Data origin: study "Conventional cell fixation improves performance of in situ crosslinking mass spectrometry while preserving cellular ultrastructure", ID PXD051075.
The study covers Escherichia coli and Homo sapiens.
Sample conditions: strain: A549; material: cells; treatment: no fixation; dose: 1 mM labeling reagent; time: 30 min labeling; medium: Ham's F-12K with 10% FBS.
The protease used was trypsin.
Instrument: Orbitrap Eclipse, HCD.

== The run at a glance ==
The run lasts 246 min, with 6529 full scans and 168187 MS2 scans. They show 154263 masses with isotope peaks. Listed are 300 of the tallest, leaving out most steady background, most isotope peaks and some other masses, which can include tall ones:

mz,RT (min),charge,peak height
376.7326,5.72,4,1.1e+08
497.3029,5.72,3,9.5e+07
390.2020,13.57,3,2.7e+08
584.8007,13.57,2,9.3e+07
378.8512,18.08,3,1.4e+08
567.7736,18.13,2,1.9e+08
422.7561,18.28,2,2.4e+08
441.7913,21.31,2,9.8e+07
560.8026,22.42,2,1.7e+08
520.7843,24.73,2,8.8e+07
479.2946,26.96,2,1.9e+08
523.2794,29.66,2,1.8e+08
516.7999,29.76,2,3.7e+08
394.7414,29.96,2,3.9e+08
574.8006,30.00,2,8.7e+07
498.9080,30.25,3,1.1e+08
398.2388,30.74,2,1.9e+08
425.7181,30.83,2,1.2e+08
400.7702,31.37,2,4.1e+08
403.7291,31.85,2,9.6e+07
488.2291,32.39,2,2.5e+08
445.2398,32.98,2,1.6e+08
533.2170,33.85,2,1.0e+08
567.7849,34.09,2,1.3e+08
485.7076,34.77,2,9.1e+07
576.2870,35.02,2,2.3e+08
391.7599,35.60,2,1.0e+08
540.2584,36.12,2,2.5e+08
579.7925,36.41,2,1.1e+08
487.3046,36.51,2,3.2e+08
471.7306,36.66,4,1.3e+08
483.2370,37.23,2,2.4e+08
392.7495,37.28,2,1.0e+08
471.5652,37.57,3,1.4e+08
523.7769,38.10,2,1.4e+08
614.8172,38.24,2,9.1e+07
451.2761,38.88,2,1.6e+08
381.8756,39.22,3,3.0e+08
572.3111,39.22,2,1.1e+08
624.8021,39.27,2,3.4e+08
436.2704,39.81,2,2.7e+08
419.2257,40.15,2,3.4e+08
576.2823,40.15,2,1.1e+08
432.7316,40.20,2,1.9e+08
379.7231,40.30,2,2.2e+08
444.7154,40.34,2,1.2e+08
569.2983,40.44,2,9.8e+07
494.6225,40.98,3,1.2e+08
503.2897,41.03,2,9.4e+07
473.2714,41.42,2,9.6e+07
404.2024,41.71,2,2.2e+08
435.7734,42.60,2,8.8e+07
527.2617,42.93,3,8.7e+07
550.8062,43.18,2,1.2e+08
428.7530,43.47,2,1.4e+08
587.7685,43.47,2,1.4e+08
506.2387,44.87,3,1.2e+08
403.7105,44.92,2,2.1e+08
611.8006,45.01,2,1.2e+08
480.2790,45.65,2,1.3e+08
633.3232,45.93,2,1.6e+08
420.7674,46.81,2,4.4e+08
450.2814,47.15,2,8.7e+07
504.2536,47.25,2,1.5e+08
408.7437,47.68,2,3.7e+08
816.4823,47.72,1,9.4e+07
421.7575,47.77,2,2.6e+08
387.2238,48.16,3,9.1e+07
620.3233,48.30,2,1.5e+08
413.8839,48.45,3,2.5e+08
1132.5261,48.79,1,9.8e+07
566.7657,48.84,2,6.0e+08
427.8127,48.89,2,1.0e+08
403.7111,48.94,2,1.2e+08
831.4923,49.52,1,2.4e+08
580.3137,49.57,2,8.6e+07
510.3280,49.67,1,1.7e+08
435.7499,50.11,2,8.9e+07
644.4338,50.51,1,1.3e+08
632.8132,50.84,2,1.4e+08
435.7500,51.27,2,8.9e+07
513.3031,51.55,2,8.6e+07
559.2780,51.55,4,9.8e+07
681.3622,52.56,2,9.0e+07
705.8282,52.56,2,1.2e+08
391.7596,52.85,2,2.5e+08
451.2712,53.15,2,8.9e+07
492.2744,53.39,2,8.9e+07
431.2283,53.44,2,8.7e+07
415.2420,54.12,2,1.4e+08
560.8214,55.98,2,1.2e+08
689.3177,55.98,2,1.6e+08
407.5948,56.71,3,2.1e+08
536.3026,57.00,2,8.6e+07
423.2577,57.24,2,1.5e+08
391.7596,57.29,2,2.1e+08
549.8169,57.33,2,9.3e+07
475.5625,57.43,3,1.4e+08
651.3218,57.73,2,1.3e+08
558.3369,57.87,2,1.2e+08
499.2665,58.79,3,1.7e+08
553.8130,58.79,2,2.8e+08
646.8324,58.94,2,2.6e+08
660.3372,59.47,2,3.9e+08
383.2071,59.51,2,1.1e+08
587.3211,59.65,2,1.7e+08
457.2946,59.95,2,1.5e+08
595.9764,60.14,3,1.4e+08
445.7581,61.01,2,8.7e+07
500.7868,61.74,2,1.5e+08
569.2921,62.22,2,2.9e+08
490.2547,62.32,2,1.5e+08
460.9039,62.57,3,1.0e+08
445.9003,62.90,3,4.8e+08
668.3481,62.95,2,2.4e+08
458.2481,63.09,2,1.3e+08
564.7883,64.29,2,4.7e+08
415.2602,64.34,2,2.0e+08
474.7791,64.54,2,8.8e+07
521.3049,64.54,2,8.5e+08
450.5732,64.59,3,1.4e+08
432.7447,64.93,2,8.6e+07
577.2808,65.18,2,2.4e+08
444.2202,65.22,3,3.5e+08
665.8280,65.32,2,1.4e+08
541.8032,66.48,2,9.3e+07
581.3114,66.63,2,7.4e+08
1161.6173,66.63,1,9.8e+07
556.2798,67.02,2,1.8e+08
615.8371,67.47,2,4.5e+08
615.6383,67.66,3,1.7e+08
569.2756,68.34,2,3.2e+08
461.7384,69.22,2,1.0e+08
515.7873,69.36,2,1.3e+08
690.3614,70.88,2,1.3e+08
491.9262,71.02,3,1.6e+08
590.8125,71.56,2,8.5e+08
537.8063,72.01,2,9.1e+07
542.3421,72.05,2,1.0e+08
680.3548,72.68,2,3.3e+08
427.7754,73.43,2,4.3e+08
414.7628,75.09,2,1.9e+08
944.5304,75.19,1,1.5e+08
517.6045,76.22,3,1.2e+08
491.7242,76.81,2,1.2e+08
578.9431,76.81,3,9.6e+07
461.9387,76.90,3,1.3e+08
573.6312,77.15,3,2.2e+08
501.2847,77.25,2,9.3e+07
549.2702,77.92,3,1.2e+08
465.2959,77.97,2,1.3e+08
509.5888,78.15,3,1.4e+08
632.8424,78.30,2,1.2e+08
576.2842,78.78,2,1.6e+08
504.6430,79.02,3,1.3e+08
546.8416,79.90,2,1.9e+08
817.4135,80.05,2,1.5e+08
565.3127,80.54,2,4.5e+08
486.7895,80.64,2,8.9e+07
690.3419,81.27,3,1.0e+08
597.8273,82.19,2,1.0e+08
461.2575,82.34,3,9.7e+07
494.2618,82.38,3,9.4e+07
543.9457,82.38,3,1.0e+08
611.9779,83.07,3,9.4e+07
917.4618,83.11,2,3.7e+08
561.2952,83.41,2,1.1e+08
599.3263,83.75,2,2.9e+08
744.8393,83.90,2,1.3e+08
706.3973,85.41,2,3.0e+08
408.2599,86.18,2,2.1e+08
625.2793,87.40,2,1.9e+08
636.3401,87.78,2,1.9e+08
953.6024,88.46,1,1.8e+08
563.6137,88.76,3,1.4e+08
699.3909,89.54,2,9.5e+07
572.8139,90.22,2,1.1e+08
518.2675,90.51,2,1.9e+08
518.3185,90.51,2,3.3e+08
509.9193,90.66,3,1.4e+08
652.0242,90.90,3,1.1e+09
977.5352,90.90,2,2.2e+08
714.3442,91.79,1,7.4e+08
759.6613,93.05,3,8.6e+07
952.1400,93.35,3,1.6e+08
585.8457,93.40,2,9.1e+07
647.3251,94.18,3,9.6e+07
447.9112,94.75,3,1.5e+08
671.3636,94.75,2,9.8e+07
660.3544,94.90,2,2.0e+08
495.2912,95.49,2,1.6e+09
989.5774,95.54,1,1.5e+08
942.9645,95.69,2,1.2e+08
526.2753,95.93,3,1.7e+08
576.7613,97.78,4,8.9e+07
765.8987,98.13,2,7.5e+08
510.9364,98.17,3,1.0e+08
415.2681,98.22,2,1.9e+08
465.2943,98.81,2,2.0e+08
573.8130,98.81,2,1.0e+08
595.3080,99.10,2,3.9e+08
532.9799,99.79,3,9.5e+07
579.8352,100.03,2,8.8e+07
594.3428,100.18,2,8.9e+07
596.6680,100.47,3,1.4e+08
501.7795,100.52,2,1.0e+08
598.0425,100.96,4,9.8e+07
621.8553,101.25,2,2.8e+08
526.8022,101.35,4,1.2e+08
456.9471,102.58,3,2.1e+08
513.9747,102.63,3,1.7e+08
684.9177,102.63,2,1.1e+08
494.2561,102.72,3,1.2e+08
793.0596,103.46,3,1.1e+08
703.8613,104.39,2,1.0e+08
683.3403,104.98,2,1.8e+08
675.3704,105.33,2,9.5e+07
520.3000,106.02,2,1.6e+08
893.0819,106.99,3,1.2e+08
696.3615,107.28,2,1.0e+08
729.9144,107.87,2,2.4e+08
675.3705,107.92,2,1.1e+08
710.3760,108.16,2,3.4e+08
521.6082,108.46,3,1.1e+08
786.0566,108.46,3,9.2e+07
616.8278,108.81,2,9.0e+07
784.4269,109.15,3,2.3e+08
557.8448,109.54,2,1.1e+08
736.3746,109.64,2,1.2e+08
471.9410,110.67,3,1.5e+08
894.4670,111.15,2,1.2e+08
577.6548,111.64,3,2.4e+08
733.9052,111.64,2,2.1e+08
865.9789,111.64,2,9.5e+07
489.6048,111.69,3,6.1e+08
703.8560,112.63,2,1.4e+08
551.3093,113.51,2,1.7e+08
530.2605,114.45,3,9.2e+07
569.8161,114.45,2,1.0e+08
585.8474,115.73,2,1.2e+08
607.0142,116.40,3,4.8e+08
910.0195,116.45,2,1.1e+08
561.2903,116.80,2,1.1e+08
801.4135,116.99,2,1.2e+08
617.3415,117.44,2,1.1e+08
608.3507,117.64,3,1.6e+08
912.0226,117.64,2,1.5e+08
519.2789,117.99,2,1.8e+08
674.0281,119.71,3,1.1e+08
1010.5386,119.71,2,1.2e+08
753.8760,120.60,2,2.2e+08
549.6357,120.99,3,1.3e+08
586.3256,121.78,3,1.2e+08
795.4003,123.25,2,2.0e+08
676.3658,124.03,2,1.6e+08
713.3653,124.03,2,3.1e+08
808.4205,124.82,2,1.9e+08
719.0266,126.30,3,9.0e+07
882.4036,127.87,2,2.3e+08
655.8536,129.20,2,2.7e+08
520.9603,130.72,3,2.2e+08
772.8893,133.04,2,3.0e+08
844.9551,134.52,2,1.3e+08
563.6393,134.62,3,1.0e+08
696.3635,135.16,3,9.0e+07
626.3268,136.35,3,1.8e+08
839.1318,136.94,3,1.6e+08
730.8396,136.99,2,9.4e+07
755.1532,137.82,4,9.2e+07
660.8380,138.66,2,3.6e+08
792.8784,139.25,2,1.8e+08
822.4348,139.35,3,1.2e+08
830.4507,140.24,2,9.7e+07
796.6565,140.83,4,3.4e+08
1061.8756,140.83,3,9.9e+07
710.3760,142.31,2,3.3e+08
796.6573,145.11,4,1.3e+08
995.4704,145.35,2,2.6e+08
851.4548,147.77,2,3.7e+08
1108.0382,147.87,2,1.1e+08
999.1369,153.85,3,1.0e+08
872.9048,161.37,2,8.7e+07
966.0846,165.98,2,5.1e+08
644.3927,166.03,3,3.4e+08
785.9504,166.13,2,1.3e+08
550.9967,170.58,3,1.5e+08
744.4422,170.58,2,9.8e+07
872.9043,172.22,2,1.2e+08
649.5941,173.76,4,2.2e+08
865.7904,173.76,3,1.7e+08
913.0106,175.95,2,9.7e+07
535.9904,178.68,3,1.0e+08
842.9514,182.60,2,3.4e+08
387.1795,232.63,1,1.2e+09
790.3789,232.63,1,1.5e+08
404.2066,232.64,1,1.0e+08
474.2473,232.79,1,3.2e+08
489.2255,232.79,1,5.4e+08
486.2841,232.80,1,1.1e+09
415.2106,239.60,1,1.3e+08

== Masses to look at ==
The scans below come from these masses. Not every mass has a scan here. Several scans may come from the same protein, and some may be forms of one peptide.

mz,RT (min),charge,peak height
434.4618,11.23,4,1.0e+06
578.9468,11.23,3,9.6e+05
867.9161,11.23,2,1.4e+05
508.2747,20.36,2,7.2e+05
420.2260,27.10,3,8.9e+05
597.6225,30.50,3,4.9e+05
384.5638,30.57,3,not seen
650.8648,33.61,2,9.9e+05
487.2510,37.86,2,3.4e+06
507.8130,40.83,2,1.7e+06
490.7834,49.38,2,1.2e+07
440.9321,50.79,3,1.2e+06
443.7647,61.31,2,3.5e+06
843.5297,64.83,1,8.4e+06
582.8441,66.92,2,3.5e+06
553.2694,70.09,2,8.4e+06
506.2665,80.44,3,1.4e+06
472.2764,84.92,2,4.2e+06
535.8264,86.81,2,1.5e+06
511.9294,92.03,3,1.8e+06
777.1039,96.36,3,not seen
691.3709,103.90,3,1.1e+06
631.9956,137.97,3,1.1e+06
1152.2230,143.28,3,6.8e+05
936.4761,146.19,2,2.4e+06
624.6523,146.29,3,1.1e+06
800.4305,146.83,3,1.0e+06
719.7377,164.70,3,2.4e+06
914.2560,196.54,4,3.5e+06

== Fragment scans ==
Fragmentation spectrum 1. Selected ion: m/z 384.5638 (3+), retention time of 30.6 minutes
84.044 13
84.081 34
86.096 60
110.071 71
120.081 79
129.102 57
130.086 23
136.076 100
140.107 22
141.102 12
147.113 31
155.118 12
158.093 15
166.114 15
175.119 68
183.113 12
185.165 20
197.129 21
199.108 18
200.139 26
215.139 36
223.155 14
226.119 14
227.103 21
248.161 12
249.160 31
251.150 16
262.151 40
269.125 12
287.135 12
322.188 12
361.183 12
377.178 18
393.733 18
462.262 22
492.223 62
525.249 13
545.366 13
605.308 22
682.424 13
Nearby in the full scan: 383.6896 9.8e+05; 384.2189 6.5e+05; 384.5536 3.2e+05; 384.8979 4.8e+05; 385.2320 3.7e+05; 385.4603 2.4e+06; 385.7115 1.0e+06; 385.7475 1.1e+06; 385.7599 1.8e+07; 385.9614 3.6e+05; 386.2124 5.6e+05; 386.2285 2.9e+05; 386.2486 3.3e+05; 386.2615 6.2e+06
Matched peaks: {"y1 +K": 147.113, "y2 +T": 248.161, "y4 +K[Propionyl]L": 545.366, "y5 +H": 682.424, "y1-H2O": 129.102, "y1-NH3": 130.086, "a2": 185.165, "E-H2O immonium": 84.044, "K-NH3 immonium": 84.081, "L/I immonium": 86.096, "H immonium": 110.071}
Hits:
#1 VLEQHK[Propionyl]LTK (75%)

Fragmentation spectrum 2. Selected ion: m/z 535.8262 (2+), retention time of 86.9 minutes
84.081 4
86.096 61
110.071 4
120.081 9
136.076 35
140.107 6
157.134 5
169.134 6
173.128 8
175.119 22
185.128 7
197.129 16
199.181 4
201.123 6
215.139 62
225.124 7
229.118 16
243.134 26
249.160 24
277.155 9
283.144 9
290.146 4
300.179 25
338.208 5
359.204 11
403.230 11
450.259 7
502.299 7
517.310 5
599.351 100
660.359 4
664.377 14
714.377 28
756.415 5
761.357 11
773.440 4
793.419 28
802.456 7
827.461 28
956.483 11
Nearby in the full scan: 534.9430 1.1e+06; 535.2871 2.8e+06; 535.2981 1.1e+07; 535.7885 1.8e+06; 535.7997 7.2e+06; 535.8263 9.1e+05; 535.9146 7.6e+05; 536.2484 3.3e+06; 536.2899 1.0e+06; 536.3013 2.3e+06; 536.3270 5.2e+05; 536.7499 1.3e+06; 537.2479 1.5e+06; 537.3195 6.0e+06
Matched peaks: {"y5": 660.359, "y6 +L": 773.440, "b2 +IA": 185.128, "y6-NH3": 756.415, "a2": 157.134, "K-NH3 immonium": 84.081, "L/I immonium": 86.096}
Hits:
#1 IALLEEAK[Propionyl]K (30%)
#2 IALLEEAKK[Propionyl] (5%)
Positional isomers that this scan does not fully resolve.

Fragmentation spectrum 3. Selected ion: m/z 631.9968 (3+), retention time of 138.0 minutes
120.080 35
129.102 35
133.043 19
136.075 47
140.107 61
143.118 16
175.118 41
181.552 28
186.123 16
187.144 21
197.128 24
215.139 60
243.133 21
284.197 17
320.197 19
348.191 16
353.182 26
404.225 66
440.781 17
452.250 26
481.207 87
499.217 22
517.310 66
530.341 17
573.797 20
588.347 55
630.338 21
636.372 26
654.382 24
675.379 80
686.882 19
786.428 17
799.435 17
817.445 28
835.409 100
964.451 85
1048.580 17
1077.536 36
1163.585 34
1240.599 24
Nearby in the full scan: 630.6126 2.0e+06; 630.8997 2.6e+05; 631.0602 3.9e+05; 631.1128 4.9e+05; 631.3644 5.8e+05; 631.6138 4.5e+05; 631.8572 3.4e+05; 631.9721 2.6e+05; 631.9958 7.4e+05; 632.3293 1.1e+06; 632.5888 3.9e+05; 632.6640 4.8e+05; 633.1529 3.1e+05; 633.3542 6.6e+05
Matched peaks: {"y1 +R": 175.118, "y3 +TQ": 404.225, "y4 +L": 517.310, "y5 +A": 588.347, "y6 +S": 675.379, "y7 +C[Carbamidomethyl]": 835.409, "y8 +E": 964.451, "y9 +L": 1077.536, "y10 +Y": 1240.599, "b2 +EI": 243.133, "b6": 654.382, "b7 +Y": 817.445, "b4-H2O": 353.182, "b5-H2O": 452.250, "b6-H2O": 636.372, "b7-H2O": 799.435, "a2": 215.139, "internal-VK[Propionyl]": 284.197, "internal-K[Propionyl]Y-CO": 320.197, "internal-K[Propionyl]Y": 348.191, "C(cam) immonium": 133.043, "Y immonium": 136.075}
Hits:
#1 EIGAVK[Propionyl]YLEC[Carbamidomethyl]SALTQR (90%)

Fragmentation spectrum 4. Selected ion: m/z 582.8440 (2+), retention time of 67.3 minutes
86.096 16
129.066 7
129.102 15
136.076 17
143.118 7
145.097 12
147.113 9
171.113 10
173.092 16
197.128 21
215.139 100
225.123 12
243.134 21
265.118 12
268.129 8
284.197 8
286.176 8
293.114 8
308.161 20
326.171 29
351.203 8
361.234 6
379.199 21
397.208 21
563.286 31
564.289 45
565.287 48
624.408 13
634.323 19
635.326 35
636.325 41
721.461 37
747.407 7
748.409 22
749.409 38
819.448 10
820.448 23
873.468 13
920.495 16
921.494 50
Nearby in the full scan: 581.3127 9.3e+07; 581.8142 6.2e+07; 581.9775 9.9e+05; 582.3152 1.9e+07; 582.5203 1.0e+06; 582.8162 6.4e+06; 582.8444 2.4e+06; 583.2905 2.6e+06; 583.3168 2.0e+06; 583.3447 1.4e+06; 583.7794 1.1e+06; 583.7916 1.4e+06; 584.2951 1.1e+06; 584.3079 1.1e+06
Matched peaks: {"y1 +K": 147.113, "y5": 624.408, "y6 +P": 721.461, "y6++": 361.234, "b2 +AV": 171.113, "b3 +L": 284.197, "y1-H2O": 129.102, "a2": 143.118, "L/I immonium": 86.096}
Hits:
#1 AVLC[Carbamidomethyl]PPPVK[Propionyl]K (40%)

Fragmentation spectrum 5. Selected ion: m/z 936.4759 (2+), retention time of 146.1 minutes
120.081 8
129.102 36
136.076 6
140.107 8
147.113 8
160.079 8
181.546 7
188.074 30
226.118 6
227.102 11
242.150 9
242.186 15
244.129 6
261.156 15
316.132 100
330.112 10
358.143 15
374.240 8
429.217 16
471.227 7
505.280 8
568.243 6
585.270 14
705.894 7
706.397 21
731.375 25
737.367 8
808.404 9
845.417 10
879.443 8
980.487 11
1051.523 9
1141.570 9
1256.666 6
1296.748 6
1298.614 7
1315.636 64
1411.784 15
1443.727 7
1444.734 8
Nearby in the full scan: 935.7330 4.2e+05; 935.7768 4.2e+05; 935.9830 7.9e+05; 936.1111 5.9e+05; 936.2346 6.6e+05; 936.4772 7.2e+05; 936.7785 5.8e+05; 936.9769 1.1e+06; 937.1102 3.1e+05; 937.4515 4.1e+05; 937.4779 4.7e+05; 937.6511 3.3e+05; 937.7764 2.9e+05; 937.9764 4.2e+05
Matched peaks: none made
Hits: no confident match

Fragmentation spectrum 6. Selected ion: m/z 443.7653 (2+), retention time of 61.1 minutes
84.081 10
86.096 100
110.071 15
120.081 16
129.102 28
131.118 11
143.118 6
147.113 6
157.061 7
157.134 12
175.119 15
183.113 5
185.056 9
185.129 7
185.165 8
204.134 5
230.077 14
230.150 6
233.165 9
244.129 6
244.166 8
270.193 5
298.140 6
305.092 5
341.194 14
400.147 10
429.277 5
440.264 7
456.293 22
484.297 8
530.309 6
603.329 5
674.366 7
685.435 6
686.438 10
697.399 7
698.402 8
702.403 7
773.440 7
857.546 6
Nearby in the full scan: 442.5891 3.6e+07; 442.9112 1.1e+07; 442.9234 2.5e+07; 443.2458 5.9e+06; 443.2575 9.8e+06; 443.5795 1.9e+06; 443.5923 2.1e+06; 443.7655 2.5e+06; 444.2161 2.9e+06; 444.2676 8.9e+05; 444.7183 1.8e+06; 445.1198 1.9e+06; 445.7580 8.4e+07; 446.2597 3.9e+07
Matched peaks: {"y1 +K": 147.113, "y6": 702.403, "y7 +A": 773.440, "b2 +IA": 185.129, "y1-H2O": 129.102, "a2": 157.134, "K-NH3 immonium": 84.081, "L/I immonium": 86.096}
Hits:
#1 IALLEEAK (90%)

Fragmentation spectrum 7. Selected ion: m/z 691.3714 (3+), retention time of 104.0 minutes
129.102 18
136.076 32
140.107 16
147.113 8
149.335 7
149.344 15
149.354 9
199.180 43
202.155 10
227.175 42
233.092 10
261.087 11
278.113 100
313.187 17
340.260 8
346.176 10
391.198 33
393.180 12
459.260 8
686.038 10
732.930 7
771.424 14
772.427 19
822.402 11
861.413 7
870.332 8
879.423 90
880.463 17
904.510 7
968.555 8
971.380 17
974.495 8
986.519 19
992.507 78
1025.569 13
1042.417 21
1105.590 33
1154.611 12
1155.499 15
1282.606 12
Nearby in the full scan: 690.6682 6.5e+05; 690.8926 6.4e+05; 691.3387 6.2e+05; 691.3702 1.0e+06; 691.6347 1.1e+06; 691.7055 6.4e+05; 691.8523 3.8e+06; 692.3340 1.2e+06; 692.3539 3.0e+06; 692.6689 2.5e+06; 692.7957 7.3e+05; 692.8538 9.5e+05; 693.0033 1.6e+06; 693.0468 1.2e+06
Matched peaks: {"y1 +K": 147.113, "y16++": 880.463, "b2 +K[Propionyl]Q": 313.187, "y1-H2O": 129.102}
Hits:
#1 K[Propionyl]QLQALSSELAQARDETK (40%)

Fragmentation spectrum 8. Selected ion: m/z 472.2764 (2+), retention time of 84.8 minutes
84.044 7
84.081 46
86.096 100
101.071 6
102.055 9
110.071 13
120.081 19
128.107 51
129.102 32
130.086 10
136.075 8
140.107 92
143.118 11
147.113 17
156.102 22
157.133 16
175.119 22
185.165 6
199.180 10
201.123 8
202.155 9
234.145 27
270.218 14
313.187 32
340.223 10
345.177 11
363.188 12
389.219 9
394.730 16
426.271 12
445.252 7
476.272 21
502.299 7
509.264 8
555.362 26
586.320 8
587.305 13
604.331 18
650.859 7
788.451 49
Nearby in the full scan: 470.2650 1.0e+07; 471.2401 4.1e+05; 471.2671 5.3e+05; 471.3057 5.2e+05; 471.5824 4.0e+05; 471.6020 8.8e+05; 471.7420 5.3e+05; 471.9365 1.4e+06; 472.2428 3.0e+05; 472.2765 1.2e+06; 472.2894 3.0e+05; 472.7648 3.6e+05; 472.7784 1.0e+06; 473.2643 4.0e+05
Matched peaks: none made
Hits: not identified

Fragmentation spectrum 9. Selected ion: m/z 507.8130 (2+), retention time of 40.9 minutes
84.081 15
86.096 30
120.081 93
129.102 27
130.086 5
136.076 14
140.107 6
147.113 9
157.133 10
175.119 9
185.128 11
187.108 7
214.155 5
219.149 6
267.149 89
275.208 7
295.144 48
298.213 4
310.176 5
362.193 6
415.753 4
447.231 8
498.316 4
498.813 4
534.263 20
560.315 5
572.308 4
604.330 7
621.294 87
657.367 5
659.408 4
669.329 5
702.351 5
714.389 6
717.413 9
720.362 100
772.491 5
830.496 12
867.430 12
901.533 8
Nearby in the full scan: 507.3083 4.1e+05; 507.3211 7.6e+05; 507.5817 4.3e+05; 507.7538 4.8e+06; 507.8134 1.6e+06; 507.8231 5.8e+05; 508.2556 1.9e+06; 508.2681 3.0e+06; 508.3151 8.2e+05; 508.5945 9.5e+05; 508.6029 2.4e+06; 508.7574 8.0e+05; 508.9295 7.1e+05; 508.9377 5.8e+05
Relative to scan 6, the neutral mass is about 128.10 Da heavier. The peaks in common include scan 6's b2 and y1. Shifted by that mass: that scan's y6 to 830.496 (y7 here), y7 to 901.533 (y8 here).
Matched peaks: {"y1 +K": 147.113, "y2 +K": 275.208, "y5 +EEA": 604.330, "y6 +L": 717.413, "y7 +L": 830.496, "y7++": 415.753, "y8 +A": 901.533, "b2 +IA": 185.128, "b3 +L": 298.213, "y1-H2O": 129.102, "y1-NH3": 130.086, "a2": 157.133, "p-H2O++": 498.813, "K-NH3 immonium": 84.081, "L/I immonium": 86.096}
Hits:
#1 IALLEEAKK (99%)
Further peaks fit a co-eluting peptide: FFVSSSQGR, 2+, precursor 507.75. Ions: y1 175.119, b2 295.144, y4 447.231, y5 534.263, y6 621.294, y7 720.362, y8 867.430

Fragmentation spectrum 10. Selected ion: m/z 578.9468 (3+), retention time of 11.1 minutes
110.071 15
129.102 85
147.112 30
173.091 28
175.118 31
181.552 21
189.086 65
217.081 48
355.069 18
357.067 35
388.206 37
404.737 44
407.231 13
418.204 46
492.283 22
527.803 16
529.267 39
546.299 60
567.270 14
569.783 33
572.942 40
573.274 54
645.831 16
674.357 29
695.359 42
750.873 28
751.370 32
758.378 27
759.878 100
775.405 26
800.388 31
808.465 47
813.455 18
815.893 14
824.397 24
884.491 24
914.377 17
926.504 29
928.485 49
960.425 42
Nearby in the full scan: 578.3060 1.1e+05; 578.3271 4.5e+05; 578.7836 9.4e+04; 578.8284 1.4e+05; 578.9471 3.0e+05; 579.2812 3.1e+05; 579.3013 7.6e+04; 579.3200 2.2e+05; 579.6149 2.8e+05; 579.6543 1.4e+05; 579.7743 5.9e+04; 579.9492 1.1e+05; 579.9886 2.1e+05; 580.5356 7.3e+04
Matched peaks: {"y1 +R": 175.118, "y3 +NE": 418.204, "y4 +K": 546.299, "y5 +Q": 674.357, "y6 +T": 775.405, "y6++": 388.206, "y11++": 695.359, "y12++ +E": 759.878, "y13++ +E": 824.397, "b2 +SE": 217.081, "b8": 960.425, "y4-NH3": 529.267, "y6-NH3": 758.378, "y12-H2O++": 750.873, "y12-NH3++": 751.370, "y13-NH3++": 815.893, "a2": 189.086, "p-H2O+++": 572.942, "p-NH3+++": 573.274}
Hits:
#1 SEEERVTETQKNER (99%)

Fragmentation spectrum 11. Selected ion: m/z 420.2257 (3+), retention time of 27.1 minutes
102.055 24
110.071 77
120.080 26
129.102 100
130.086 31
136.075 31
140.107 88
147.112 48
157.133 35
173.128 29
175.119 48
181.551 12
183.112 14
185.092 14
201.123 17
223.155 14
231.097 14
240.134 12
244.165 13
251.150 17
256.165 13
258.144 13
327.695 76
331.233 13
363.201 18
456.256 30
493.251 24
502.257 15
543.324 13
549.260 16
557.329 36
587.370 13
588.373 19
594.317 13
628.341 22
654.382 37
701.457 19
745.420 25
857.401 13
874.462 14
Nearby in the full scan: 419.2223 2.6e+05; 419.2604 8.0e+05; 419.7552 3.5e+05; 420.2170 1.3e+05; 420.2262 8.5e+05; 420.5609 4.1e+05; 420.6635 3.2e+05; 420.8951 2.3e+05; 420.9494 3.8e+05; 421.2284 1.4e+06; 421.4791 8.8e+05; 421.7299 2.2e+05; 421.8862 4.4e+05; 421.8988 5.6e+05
Matched peaks: {"y1 +K": 147.112, "y6": 745.420, "y7 +E": 874.462, "y8++ +E": 502.257, "y9++ +K[Propionyl]": 594.317, "b2 +AK[Propionyl]": 256.165, "y1-H2O": 129.102, "y1-NH3": 130.086, "y2-H2O": 258.144, "y8-H2O++": 493.251, "E immonium": 102.055}
Hits:
#1 AK[Propionyl]EEAERLEK (90%)

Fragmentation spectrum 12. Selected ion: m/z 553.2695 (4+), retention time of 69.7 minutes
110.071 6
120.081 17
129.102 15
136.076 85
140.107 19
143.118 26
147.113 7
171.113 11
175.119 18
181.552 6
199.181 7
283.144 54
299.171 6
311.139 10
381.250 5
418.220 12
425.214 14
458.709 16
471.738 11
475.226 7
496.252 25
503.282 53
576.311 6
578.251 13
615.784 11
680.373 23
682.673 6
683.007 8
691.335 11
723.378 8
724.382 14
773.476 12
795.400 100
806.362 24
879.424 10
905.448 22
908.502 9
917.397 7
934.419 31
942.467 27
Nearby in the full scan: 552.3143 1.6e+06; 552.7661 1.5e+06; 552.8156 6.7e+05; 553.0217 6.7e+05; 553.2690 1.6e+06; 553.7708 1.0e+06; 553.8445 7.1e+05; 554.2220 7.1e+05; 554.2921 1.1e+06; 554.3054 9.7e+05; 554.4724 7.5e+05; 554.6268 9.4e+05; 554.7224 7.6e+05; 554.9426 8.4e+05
Matched peaks: {"y1 +R": 175.119, "y4 +AND": 475.226, "y8": 905.448, "y17+++": 683.007, "H immonium": 110.071, "Y immonium": 136.076}
Hits:
#1 YGDYN[Deamidated]K[Propionyl]EIHKPGYLANDR (30%)

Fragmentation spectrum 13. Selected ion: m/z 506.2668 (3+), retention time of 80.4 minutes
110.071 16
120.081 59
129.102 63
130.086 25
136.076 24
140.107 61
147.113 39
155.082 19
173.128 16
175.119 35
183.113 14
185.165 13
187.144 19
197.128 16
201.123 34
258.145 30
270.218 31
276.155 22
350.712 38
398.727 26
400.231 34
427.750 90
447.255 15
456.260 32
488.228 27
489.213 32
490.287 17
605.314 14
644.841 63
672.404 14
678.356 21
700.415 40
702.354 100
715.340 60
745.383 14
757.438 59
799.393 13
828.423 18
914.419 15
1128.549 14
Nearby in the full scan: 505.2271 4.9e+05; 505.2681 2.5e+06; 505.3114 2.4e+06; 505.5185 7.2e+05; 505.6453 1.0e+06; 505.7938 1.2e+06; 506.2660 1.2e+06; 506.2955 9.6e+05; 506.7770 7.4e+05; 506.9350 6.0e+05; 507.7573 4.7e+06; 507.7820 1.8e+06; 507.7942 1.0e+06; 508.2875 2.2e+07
Matched peaks: {"y1 +K": 147.113, "y2 +E": 276.155, "y4 +TI": 490.287, "y5 +D": 605.314, "y10++": 644.841, "y11++ +D": 702.354, "b9": 1128.549, "y1-H2O": 129.102, "y1-NH3": 130.086, "y2-H2O": 258.145, "a2": 201.123}
Hits:
#1 LDLRDDK[Propionyl]DTIEK (85%)

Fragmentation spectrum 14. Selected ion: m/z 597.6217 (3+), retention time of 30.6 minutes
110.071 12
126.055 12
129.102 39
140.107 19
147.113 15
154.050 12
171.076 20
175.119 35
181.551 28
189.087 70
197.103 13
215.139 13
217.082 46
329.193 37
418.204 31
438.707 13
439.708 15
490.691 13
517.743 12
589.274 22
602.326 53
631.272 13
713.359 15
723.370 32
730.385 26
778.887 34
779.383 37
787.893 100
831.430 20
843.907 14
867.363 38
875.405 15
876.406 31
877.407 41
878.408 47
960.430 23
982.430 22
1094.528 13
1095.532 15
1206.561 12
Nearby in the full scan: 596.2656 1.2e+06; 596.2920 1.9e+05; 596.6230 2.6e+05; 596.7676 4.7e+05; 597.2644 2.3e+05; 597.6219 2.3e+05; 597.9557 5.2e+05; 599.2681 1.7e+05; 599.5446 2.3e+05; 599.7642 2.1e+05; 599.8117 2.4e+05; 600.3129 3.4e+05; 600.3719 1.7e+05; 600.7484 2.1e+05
Against scan 10, the neutral mass is about 56.02 Da heavier. Recurring here: that scan's b2, b8, y1 and y3. Moved by the same mass, divided by the ion's charge: scan 10's y4 to 602.326, y5 to 730.385, y6 to 831.430, y11++ to 723.370, y12++ to 787.893.
Matched peaks: {"y1 +R": 175.119, "y3 +NE": 418.204, "y4 +K[Propionyl]": 602.326, "y5 +Q": 730.385, "y6 +T": 831.430, "y11++": 723.370, "y12++ +E": 787.893, "b2 +SE": 217.082, "b5 +EER": 631.272, "b8 +VTE": 960.430, "y5-NH3": 713.359, "y12-H2O++": 778.887, "y12-NH3++": 779.383, "y13-NH3++": 843.907, "a2": 189.087}
Hits:
#1 SEEERVTETQK[Propionyl]NER (90%)

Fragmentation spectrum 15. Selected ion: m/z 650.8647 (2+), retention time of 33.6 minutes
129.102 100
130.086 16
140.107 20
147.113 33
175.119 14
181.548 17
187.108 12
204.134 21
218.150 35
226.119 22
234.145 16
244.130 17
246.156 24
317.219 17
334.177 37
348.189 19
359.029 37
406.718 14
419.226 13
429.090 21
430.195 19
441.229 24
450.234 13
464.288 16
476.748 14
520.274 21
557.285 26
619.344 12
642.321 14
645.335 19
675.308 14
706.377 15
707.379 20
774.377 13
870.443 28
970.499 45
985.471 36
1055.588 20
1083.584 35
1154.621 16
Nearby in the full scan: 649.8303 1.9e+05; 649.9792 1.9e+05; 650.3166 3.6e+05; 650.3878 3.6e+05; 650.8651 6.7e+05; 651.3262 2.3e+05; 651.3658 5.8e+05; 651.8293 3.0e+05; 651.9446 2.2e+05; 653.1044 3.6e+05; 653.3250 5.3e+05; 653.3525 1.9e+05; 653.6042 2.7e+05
Matched peaks: {"y1 +K": 147.113, "y2 +A": 218.150, "b7++": 406.718, "b8++ +S": 450.234, "b9 +A": 970.499, "b10 +I": 1083.584, "b11 +A": 1154.621, "y1-H2O": 129.102, "y1-NH3": 130.086, "b8-H2O++": 441.229, "b9-H2O++": 476.748, "a10": 1055.588}
Hits:
#1 RAAEEAK[Propionyl]SAIAK (40%)

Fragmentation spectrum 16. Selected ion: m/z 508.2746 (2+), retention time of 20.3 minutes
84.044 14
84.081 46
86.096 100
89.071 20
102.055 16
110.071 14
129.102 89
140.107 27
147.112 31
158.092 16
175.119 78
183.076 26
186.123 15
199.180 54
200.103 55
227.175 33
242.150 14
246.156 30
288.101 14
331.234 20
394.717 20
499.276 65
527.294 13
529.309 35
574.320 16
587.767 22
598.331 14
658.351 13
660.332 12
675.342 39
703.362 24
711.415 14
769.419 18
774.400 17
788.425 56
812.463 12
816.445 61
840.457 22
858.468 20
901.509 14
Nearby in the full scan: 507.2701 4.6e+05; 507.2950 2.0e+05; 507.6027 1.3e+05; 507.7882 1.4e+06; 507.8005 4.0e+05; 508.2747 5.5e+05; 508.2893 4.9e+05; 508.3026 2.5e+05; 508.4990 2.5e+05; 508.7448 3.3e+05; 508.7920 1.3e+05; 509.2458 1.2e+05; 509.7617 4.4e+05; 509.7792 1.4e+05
Matched peaks: {"y1 +K": 147.112, "y2 +K[Propionyl]": 331.234, "y4 +NE": 574.320, "y5 +E": 703.362, "y6 +L": 816.445, "b2 +AQ": 200.103, "y1-H2O": 129.102, "b2-NH3": 183.076, "E-H2O immonium": 84.044, "K-NH3 immonium": 84.081, "L/I immonium": 86.096, "E immonium": 102.055}
Hits:
#1 AQLENEK[Propionyl]K (90%)

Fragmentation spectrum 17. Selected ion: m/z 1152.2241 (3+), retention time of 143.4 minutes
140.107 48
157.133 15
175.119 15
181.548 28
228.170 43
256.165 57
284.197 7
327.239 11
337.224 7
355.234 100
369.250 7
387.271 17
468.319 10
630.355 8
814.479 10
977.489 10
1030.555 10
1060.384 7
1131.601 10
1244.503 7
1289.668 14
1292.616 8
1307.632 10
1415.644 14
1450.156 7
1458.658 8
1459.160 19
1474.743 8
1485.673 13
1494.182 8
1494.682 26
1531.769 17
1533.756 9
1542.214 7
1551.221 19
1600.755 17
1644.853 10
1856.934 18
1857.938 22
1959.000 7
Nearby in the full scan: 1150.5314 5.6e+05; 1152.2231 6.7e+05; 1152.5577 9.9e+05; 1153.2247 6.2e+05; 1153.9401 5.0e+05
Matched peaks: {"y1 +R": 175.119, "y3 +VI": 387.271, "y5 +QD": 630.355, "y7 +AI": 814.479, "y9 +SE": 1030.555, "y10 +T": 1131.601, "y12 +GT": 1289.668, "y14 +GQ": 1474.743, "y15 +G": 1531.769, "y16 +I": 1644.853, "y18 +PD": 1856.934, "y27++": 1458.658, "y28++ +A": 1494.182, "b2 +K[Propionyl]A": 256.165, "b3 +V": 355.234, "b4 +L": 468.319, "y27-NH3++": 1450.156, "y28-NH3++": 1485.673, "y29-NH3++": 1542.214, "b3-H2O": 337.224, "a1": 157.133, "a2": 228.170, "a3": 327.239, "internal-AVL": 284.197, "y27++ isotope": 1459.160, "y28++ isotope": 1494.682, "y18 isotope": 1857.938}
Hits:
#1 K[Propionyl]AVLASMDNENMHTPDIGGQGTTSEAIQDVIR (40%)

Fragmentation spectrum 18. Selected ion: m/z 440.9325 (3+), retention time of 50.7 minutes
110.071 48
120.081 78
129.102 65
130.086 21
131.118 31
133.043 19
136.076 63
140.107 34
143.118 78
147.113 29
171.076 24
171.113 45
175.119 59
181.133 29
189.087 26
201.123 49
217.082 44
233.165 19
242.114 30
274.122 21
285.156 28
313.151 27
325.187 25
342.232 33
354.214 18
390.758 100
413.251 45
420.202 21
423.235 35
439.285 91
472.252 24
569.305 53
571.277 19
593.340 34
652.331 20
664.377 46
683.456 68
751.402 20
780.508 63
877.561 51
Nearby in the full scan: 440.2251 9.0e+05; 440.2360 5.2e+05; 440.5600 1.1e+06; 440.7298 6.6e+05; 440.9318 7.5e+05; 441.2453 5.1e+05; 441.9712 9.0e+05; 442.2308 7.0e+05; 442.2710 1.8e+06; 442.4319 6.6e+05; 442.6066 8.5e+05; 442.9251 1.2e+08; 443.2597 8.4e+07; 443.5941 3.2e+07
Matched peaks: {"y1 +R": 175.119, "y5": 683.456, "y5++": 342.232, "y6 +P": 780.508, "y6++": 390.758, "y7 +P": 877.561, "y7++": 439.285, "b2 +AV": 171.113, "a2": 143.118, "C(cam) immonium": 133.043}
Hits:
#1 AVLC[Carbamidomethyl]PPPVK[Propionyl]KR (50%)
#2 AVLC[Carbamidomethyl]PPPVKK[Propionyl]R (40%)
Positional isomers that this scan does not fully resolve.

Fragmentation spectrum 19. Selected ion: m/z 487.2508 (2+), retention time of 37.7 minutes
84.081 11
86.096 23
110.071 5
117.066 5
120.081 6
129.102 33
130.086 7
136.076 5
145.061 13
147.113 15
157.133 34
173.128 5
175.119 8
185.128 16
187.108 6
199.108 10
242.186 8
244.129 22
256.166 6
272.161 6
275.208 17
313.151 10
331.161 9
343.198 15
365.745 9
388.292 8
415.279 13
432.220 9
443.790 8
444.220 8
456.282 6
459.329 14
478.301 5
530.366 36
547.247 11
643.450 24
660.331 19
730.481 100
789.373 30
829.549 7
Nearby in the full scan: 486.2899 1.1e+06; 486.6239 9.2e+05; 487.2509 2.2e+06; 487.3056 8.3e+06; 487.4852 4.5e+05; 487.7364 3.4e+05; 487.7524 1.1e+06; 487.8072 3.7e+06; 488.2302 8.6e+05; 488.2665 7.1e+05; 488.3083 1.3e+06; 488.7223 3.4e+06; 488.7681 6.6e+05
Matched peaks: {"y1 +R": 175.119, "y3 +QE": 432.220, "y4 +D": 547.247, "y5 +L": 660.331, "y6 +E": 789.373, "b2 +AL": 185.128, "a2": 157.133, "L/I immonium": 86.096}
Hits:
#1 ALELDQER (99%)
Further peaks fit a co-eluting peptide: SGVSLAALKK, 2+, precursor 487.31. Ions: b2 145.061, y1 147.113, b3 244.129, y2 275.208, b4 331.161, y3 388.292, y4 459.329, y5 530.366, y6 643.450, y7 730.481, y8 829.549

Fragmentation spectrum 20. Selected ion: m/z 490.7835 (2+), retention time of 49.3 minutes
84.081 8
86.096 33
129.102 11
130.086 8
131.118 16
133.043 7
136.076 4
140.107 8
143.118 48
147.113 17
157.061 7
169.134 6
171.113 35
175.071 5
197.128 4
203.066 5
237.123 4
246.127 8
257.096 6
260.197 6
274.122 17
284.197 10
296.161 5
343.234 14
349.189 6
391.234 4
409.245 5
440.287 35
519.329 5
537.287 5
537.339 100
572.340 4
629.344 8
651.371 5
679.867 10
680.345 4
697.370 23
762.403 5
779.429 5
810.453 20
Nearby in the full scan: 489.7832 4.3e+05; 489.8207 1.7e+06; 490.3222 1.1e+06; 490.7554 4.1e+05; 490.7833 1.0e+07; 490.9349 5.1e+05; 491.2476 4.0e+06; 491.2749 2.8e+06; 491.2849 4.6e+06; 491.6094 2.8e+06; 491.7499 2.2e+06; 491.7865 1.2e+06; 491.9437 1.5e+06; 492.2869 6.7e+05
Matched peaks: {"y1 +K": 147.113, "y3 +PV": 343.234, "y4 +P": 440.287, "y5 +P": 537.339, "y6 +C[Carbamidomethyl]": 697.370, "y6++": 349.189, "y7 +L": 810.453, "b2 +AV": 171.113, "b3 +L": 284.197, "y1-H2O": 129.102, "y1-NH3": 130.086, "y6-NH3": 680.345, "a2": 143.118, "internal-PV-CO": 169.134, "internal-PV": 197.128, "internal-LC[Carbamidomethyl]-CO": 246.127, "internal-LC[Carbamidomethyl]": 274.122, "internal-PPPV": 391.234, "K-NH3 immonium": 84.081, "L/I immonium": 86.096, "C(cam) immonium": 133.043}
Hits:
#1 AVLC[Carbamidomethyl]PPPVK (99%)

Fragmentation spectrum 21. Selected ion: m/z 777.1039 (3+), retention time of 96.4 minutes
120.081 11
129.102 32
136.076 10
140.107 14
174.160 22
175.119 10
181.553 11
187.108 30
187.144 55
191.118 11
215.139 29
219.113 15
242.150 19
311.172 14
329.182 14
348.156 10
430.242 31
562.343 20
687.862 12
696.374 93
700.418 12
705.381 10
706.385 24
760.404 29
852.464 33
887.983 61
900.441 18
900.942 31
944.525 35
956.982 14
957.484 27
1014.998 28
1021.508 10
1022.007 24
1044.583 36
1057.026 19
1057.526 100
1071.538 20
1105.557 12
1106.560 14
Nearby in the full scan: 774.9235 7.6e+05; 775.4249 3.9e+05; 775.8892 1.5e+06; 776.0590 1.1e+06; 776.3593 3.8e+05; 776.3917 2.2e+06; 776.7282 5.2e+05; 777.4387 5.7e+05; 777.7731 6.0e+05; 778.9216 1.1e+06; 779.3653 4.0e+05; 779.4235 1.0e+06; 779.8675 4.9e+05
Matched peaks: {"y1 +R": 175.119, "y4 +ASP": 430.242, "y14++": 696.374, "y15++ +Q": 760.404, "y16++ +K[Propionyl]": 852.464, "y17++ +A": 887.983, "y18++ +L": 944.525, "y20++ +SL": 1044.583, "b2 +LQ": 242.150, "b3 +S": 329.182, "y14-NH3++": 687.862, "b3-H2O": 311.172}
Hits:
#1 LQSLLAK[Propionyl]QPPTAAGRPVDASPR (40%)

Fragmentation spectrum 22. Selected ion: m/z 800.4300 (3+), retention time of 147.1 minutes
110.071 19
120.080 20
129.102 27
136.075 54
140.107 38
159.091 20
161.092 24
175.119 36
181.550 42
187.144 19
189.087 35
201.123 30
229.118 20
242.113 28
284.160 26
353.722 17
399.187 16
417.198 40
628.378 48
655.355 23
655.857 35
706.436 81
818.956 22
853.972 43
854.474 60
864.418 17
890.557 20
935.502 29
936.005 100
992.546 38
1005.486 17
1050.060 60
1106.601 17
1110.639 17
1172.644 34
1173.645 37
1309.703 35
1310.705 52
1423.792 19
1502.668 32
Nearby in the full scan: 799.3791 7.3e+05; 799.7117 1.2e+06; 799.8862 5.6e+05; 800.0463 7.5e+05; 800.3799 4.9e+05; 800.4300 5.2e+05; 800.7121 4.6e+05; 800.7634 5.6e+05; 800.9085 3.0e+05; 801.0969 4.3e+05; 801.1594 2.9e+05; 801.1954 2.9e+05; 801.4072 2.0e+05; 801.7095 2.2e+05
Matched peaks: {"y1 +R": 175.119, "y6": 628.378, "y10": 1172.644, "y11 +H": 1309.703, "y11++": 655.355, "y15++": 853.972, "y16++ +Y": 935.502, "b2 +TS": 189.087, "b4 +LD": 417.198, "b3-H2O": 284.160, "b4-H2O": 399.187, "a2": 161.092, "H immonium": 110.071, "Y immonium": 136.075, "y11++ isotope": 655.857, "y15++ isotope": 854.474, "y10 isotope": 1173.645, "y11 isotope": 1310.705}
Hits:
#1 TSLDLYANVIHC[Carbamidomethyl]K[Propionyl]SLPGVVTR (30%)

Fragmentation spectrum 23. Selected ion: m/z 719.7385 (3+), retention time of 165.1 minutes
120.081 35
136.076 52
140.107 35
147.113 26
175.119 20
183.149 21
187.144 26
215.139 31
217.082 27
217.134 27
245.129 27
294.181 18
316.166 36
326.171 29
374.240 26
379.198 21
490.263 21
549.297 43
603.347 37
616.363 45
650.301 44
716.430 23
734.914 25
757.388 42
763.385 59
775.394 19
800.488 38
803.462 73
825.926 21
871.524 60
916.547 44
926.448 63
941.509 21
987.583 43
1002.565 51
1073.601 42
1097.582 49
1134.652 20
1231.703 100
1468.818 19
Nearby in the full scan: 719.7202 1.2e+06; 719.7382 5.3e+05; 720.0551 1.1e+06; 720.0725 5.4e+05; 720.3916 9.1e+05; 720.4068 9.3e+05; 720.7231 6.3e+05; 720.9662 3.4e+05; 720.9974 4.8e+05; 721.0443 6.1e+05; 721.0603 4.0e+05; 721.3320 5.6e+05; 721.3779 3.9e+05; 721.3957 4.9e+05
Matched peaks: {"y1 +K": 147.113, "y4 +GAV": 374.240, "y6 +EI": 616.363, "y7 +K[Propionyl]": 800.488, "y8 +A": 871.524, "y9 +M": 1002.565, "y10 +A": 1073.601, "y14": 1468.818, "y14++": 734.914, "b2 +LT": 215.139, "b3-H2O": 294.181, "a2": 187.144, "internal-LAM": 316.166, "Y immonium": 136.076}
Hits:
#1 LTPITYPQGLAMAK[Propionyl]EIGAVK (40%)

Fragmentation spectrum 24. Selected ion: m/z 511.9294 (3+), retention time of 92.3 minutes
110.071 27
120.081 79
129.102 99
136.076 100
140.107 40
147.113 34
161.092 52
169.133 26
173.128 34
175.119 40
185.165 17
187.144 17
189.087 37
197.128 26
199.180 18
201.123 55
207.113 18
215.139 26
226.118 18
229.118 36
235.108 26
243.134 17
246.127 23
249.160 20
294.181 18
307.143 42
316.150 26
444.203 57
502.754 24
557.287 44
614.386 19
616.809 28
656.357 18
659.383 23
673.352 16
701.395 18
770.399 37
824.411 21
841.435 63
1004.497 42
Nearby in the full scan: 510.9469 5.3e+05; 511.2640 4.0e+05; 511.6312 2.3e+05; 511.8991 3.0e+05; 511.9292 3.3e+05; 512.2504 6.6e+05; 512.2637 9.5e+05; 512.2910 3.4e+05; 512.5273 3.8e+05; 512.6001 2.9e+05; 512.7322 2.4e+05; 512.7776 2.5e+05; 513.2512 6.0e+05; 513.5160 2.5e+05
Matched peaks: {"y1 +K": 147.113, "y2 +C[Carbamidomethyl]": 307.143, "y3 +H": 444.203, "y4 +I": 557.287, "y5 +V": 656.357, "y6 +N": 770.399, "y7 +A": 841.435, "y8 +Y": 1004.497, "y8++": 502.754, "y10++ +DL": 616.809, "y11++ +L": 673.352, "b2 +TS": 189.087, "y1-H2O": 129.102, "y7-NH3": 824.411, "a2": 161.092, "internal-SL-CO": 173.128, "internal-SL": 201.123, "internal-YA-CO": 207.113, "internal-LD": 229.118, "internal-YA": 235.108, "internal-SLD": 316.150, "H immonium": 110.071, "Y immonium": 136.076}
Hits:
#1 TSLDLYANVIHC[Carbamidomethyl]K (99%)

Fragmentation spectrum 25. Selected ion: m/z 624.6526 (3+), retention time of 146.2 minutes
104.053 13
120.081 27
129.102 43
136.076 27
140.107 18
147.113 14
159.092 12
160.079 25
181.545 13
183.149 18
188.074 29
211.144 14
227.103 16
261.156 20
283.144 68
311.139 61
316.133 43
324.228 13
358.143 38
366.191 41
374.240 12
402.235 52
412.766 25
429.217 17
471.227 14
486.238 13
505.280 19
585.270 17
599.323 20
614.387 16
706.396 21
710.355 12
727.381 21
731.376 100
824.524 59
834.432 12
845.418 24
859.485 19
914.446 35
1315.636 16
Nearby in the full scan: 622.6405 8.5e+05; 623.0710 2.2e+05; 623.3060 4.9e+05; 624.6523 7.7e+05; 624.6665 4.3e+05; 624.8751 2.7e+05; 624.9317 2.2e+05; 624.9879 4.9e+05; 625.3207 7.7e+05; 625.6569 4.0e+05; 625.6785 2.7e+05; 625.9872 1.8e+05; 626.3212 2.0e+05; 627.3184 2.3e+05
Matched peaks: none made
Hits: no peptide assigned

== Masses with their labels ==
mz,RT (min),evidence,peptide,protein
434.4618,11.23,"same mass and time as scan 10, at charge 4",SEEERVTETQKNER,RDX
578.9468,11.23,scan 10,SEEERVTETQKNER,RDX
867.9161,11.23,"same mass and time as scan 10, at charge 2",SEEERVTETQKNER,RDX
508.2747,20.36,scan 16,AQLENEK[Propionyl]K,RDX
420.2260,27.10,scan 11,AK[Propionyl]EEAERLEK,RDX
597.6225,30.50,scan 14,SEEERVTETQK[Propionyl]NER,RDX
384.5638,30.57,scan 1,VLEQHK[Propionyl]LTK (uncertain),"RDX, if the peptide is right"
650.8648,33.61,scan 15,RAAEEAK[Propionyl]SAIAK (only a guess),"RDX, if the peptide is right"
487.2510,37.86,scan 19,ALELDQER,RDX
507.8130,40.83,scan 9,IALLEEAKK,RDX
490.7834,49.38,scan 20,AVLC[Carbamidomethyl]PPPVK,RAC1 (or a close relative)
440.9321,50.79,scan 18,AVLC[Carbamidomethyl]PPPVK[Propionyl]KR (site uncertain),RAC1
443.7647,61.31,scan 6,IALLEEAK,RDX (or a close relative)
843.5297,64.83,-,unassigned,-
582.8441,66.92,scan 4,AVLC[Carbamidomethyl]PPPVK[Propionyl]K (only a guess),"RAC1 (or a close relative), if the peptide is right"
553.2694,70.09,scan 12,YGDYN[Deamidated]K[Propionyl]EIHKPGYLANDR (only a guess),"RDX, if the peptide is right"
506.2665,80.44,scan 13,LDLRDDK[Propionyl]DTIEK,RAC1 (or a close relative)
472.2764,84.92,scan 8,unassigned,-
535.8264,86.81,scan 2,IALLEEAK[Propionyl]K (only a guess),"RDX, if the peptide is right"
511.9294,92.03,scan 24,TSLDLYANVIHC[Carbamidomethyl]K,IDH3G
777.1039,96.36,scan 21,LQSLLAK[Propionyl]QPPTAAGRPVDASPR (only a guess),"DYNC1LI1, if the peptide is right"
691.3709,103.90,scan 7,K[Propionyl]QLQALSSELAQARDETK (only a guess),"RDX, if the peptide is right"
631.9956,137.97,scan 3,EIGAVK[Propionyl]YLEC[Carbamidomethyl]SALTQR,RAC1
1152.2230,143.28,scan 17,K[Propionyl]AVLASMDNENMHTPDIGGQGTTSEAIQDVIR (only a guess),"IDH3G, if the peptide is right"
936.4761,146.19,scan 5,unassigned,-
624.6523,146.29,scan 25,unassigned,-
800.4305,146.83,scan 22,TSLDLYANVIHC[Carbamidomethyl]K[Propionyl]SLPGVVTR (only a guess),"IDH3G, if the peptide is right"
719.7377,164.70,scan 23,LTPITYPQGLAMAK[Propionyl]EIGAVK (only a guess),"RAC1, if the peptide is right"
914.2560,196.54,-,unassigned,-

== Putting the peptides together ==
- Scans 3, 13, 18 and 20: 4 peptides of Ras-related C3 botulinum toxin substrate 1 (RAC1, P63000). These scans cover residues 117-128, 148-163 and 175-185 of its 192 residues. 2 of the peptides could also come from a close relative. Scans 4 and 23 may belong here too.
- Scans 6, 9, 10, 11, 14, 16 and 19: 6 peptides of Radixin (RDX, P35241). These scans cover residues 321-328, 372-379, 382-391, 428-436 and 510-523 of its 583 residues. 1 of the peptides could also come from a close relative. Scans 1, 2, 7, 12 and 15 may belong here too.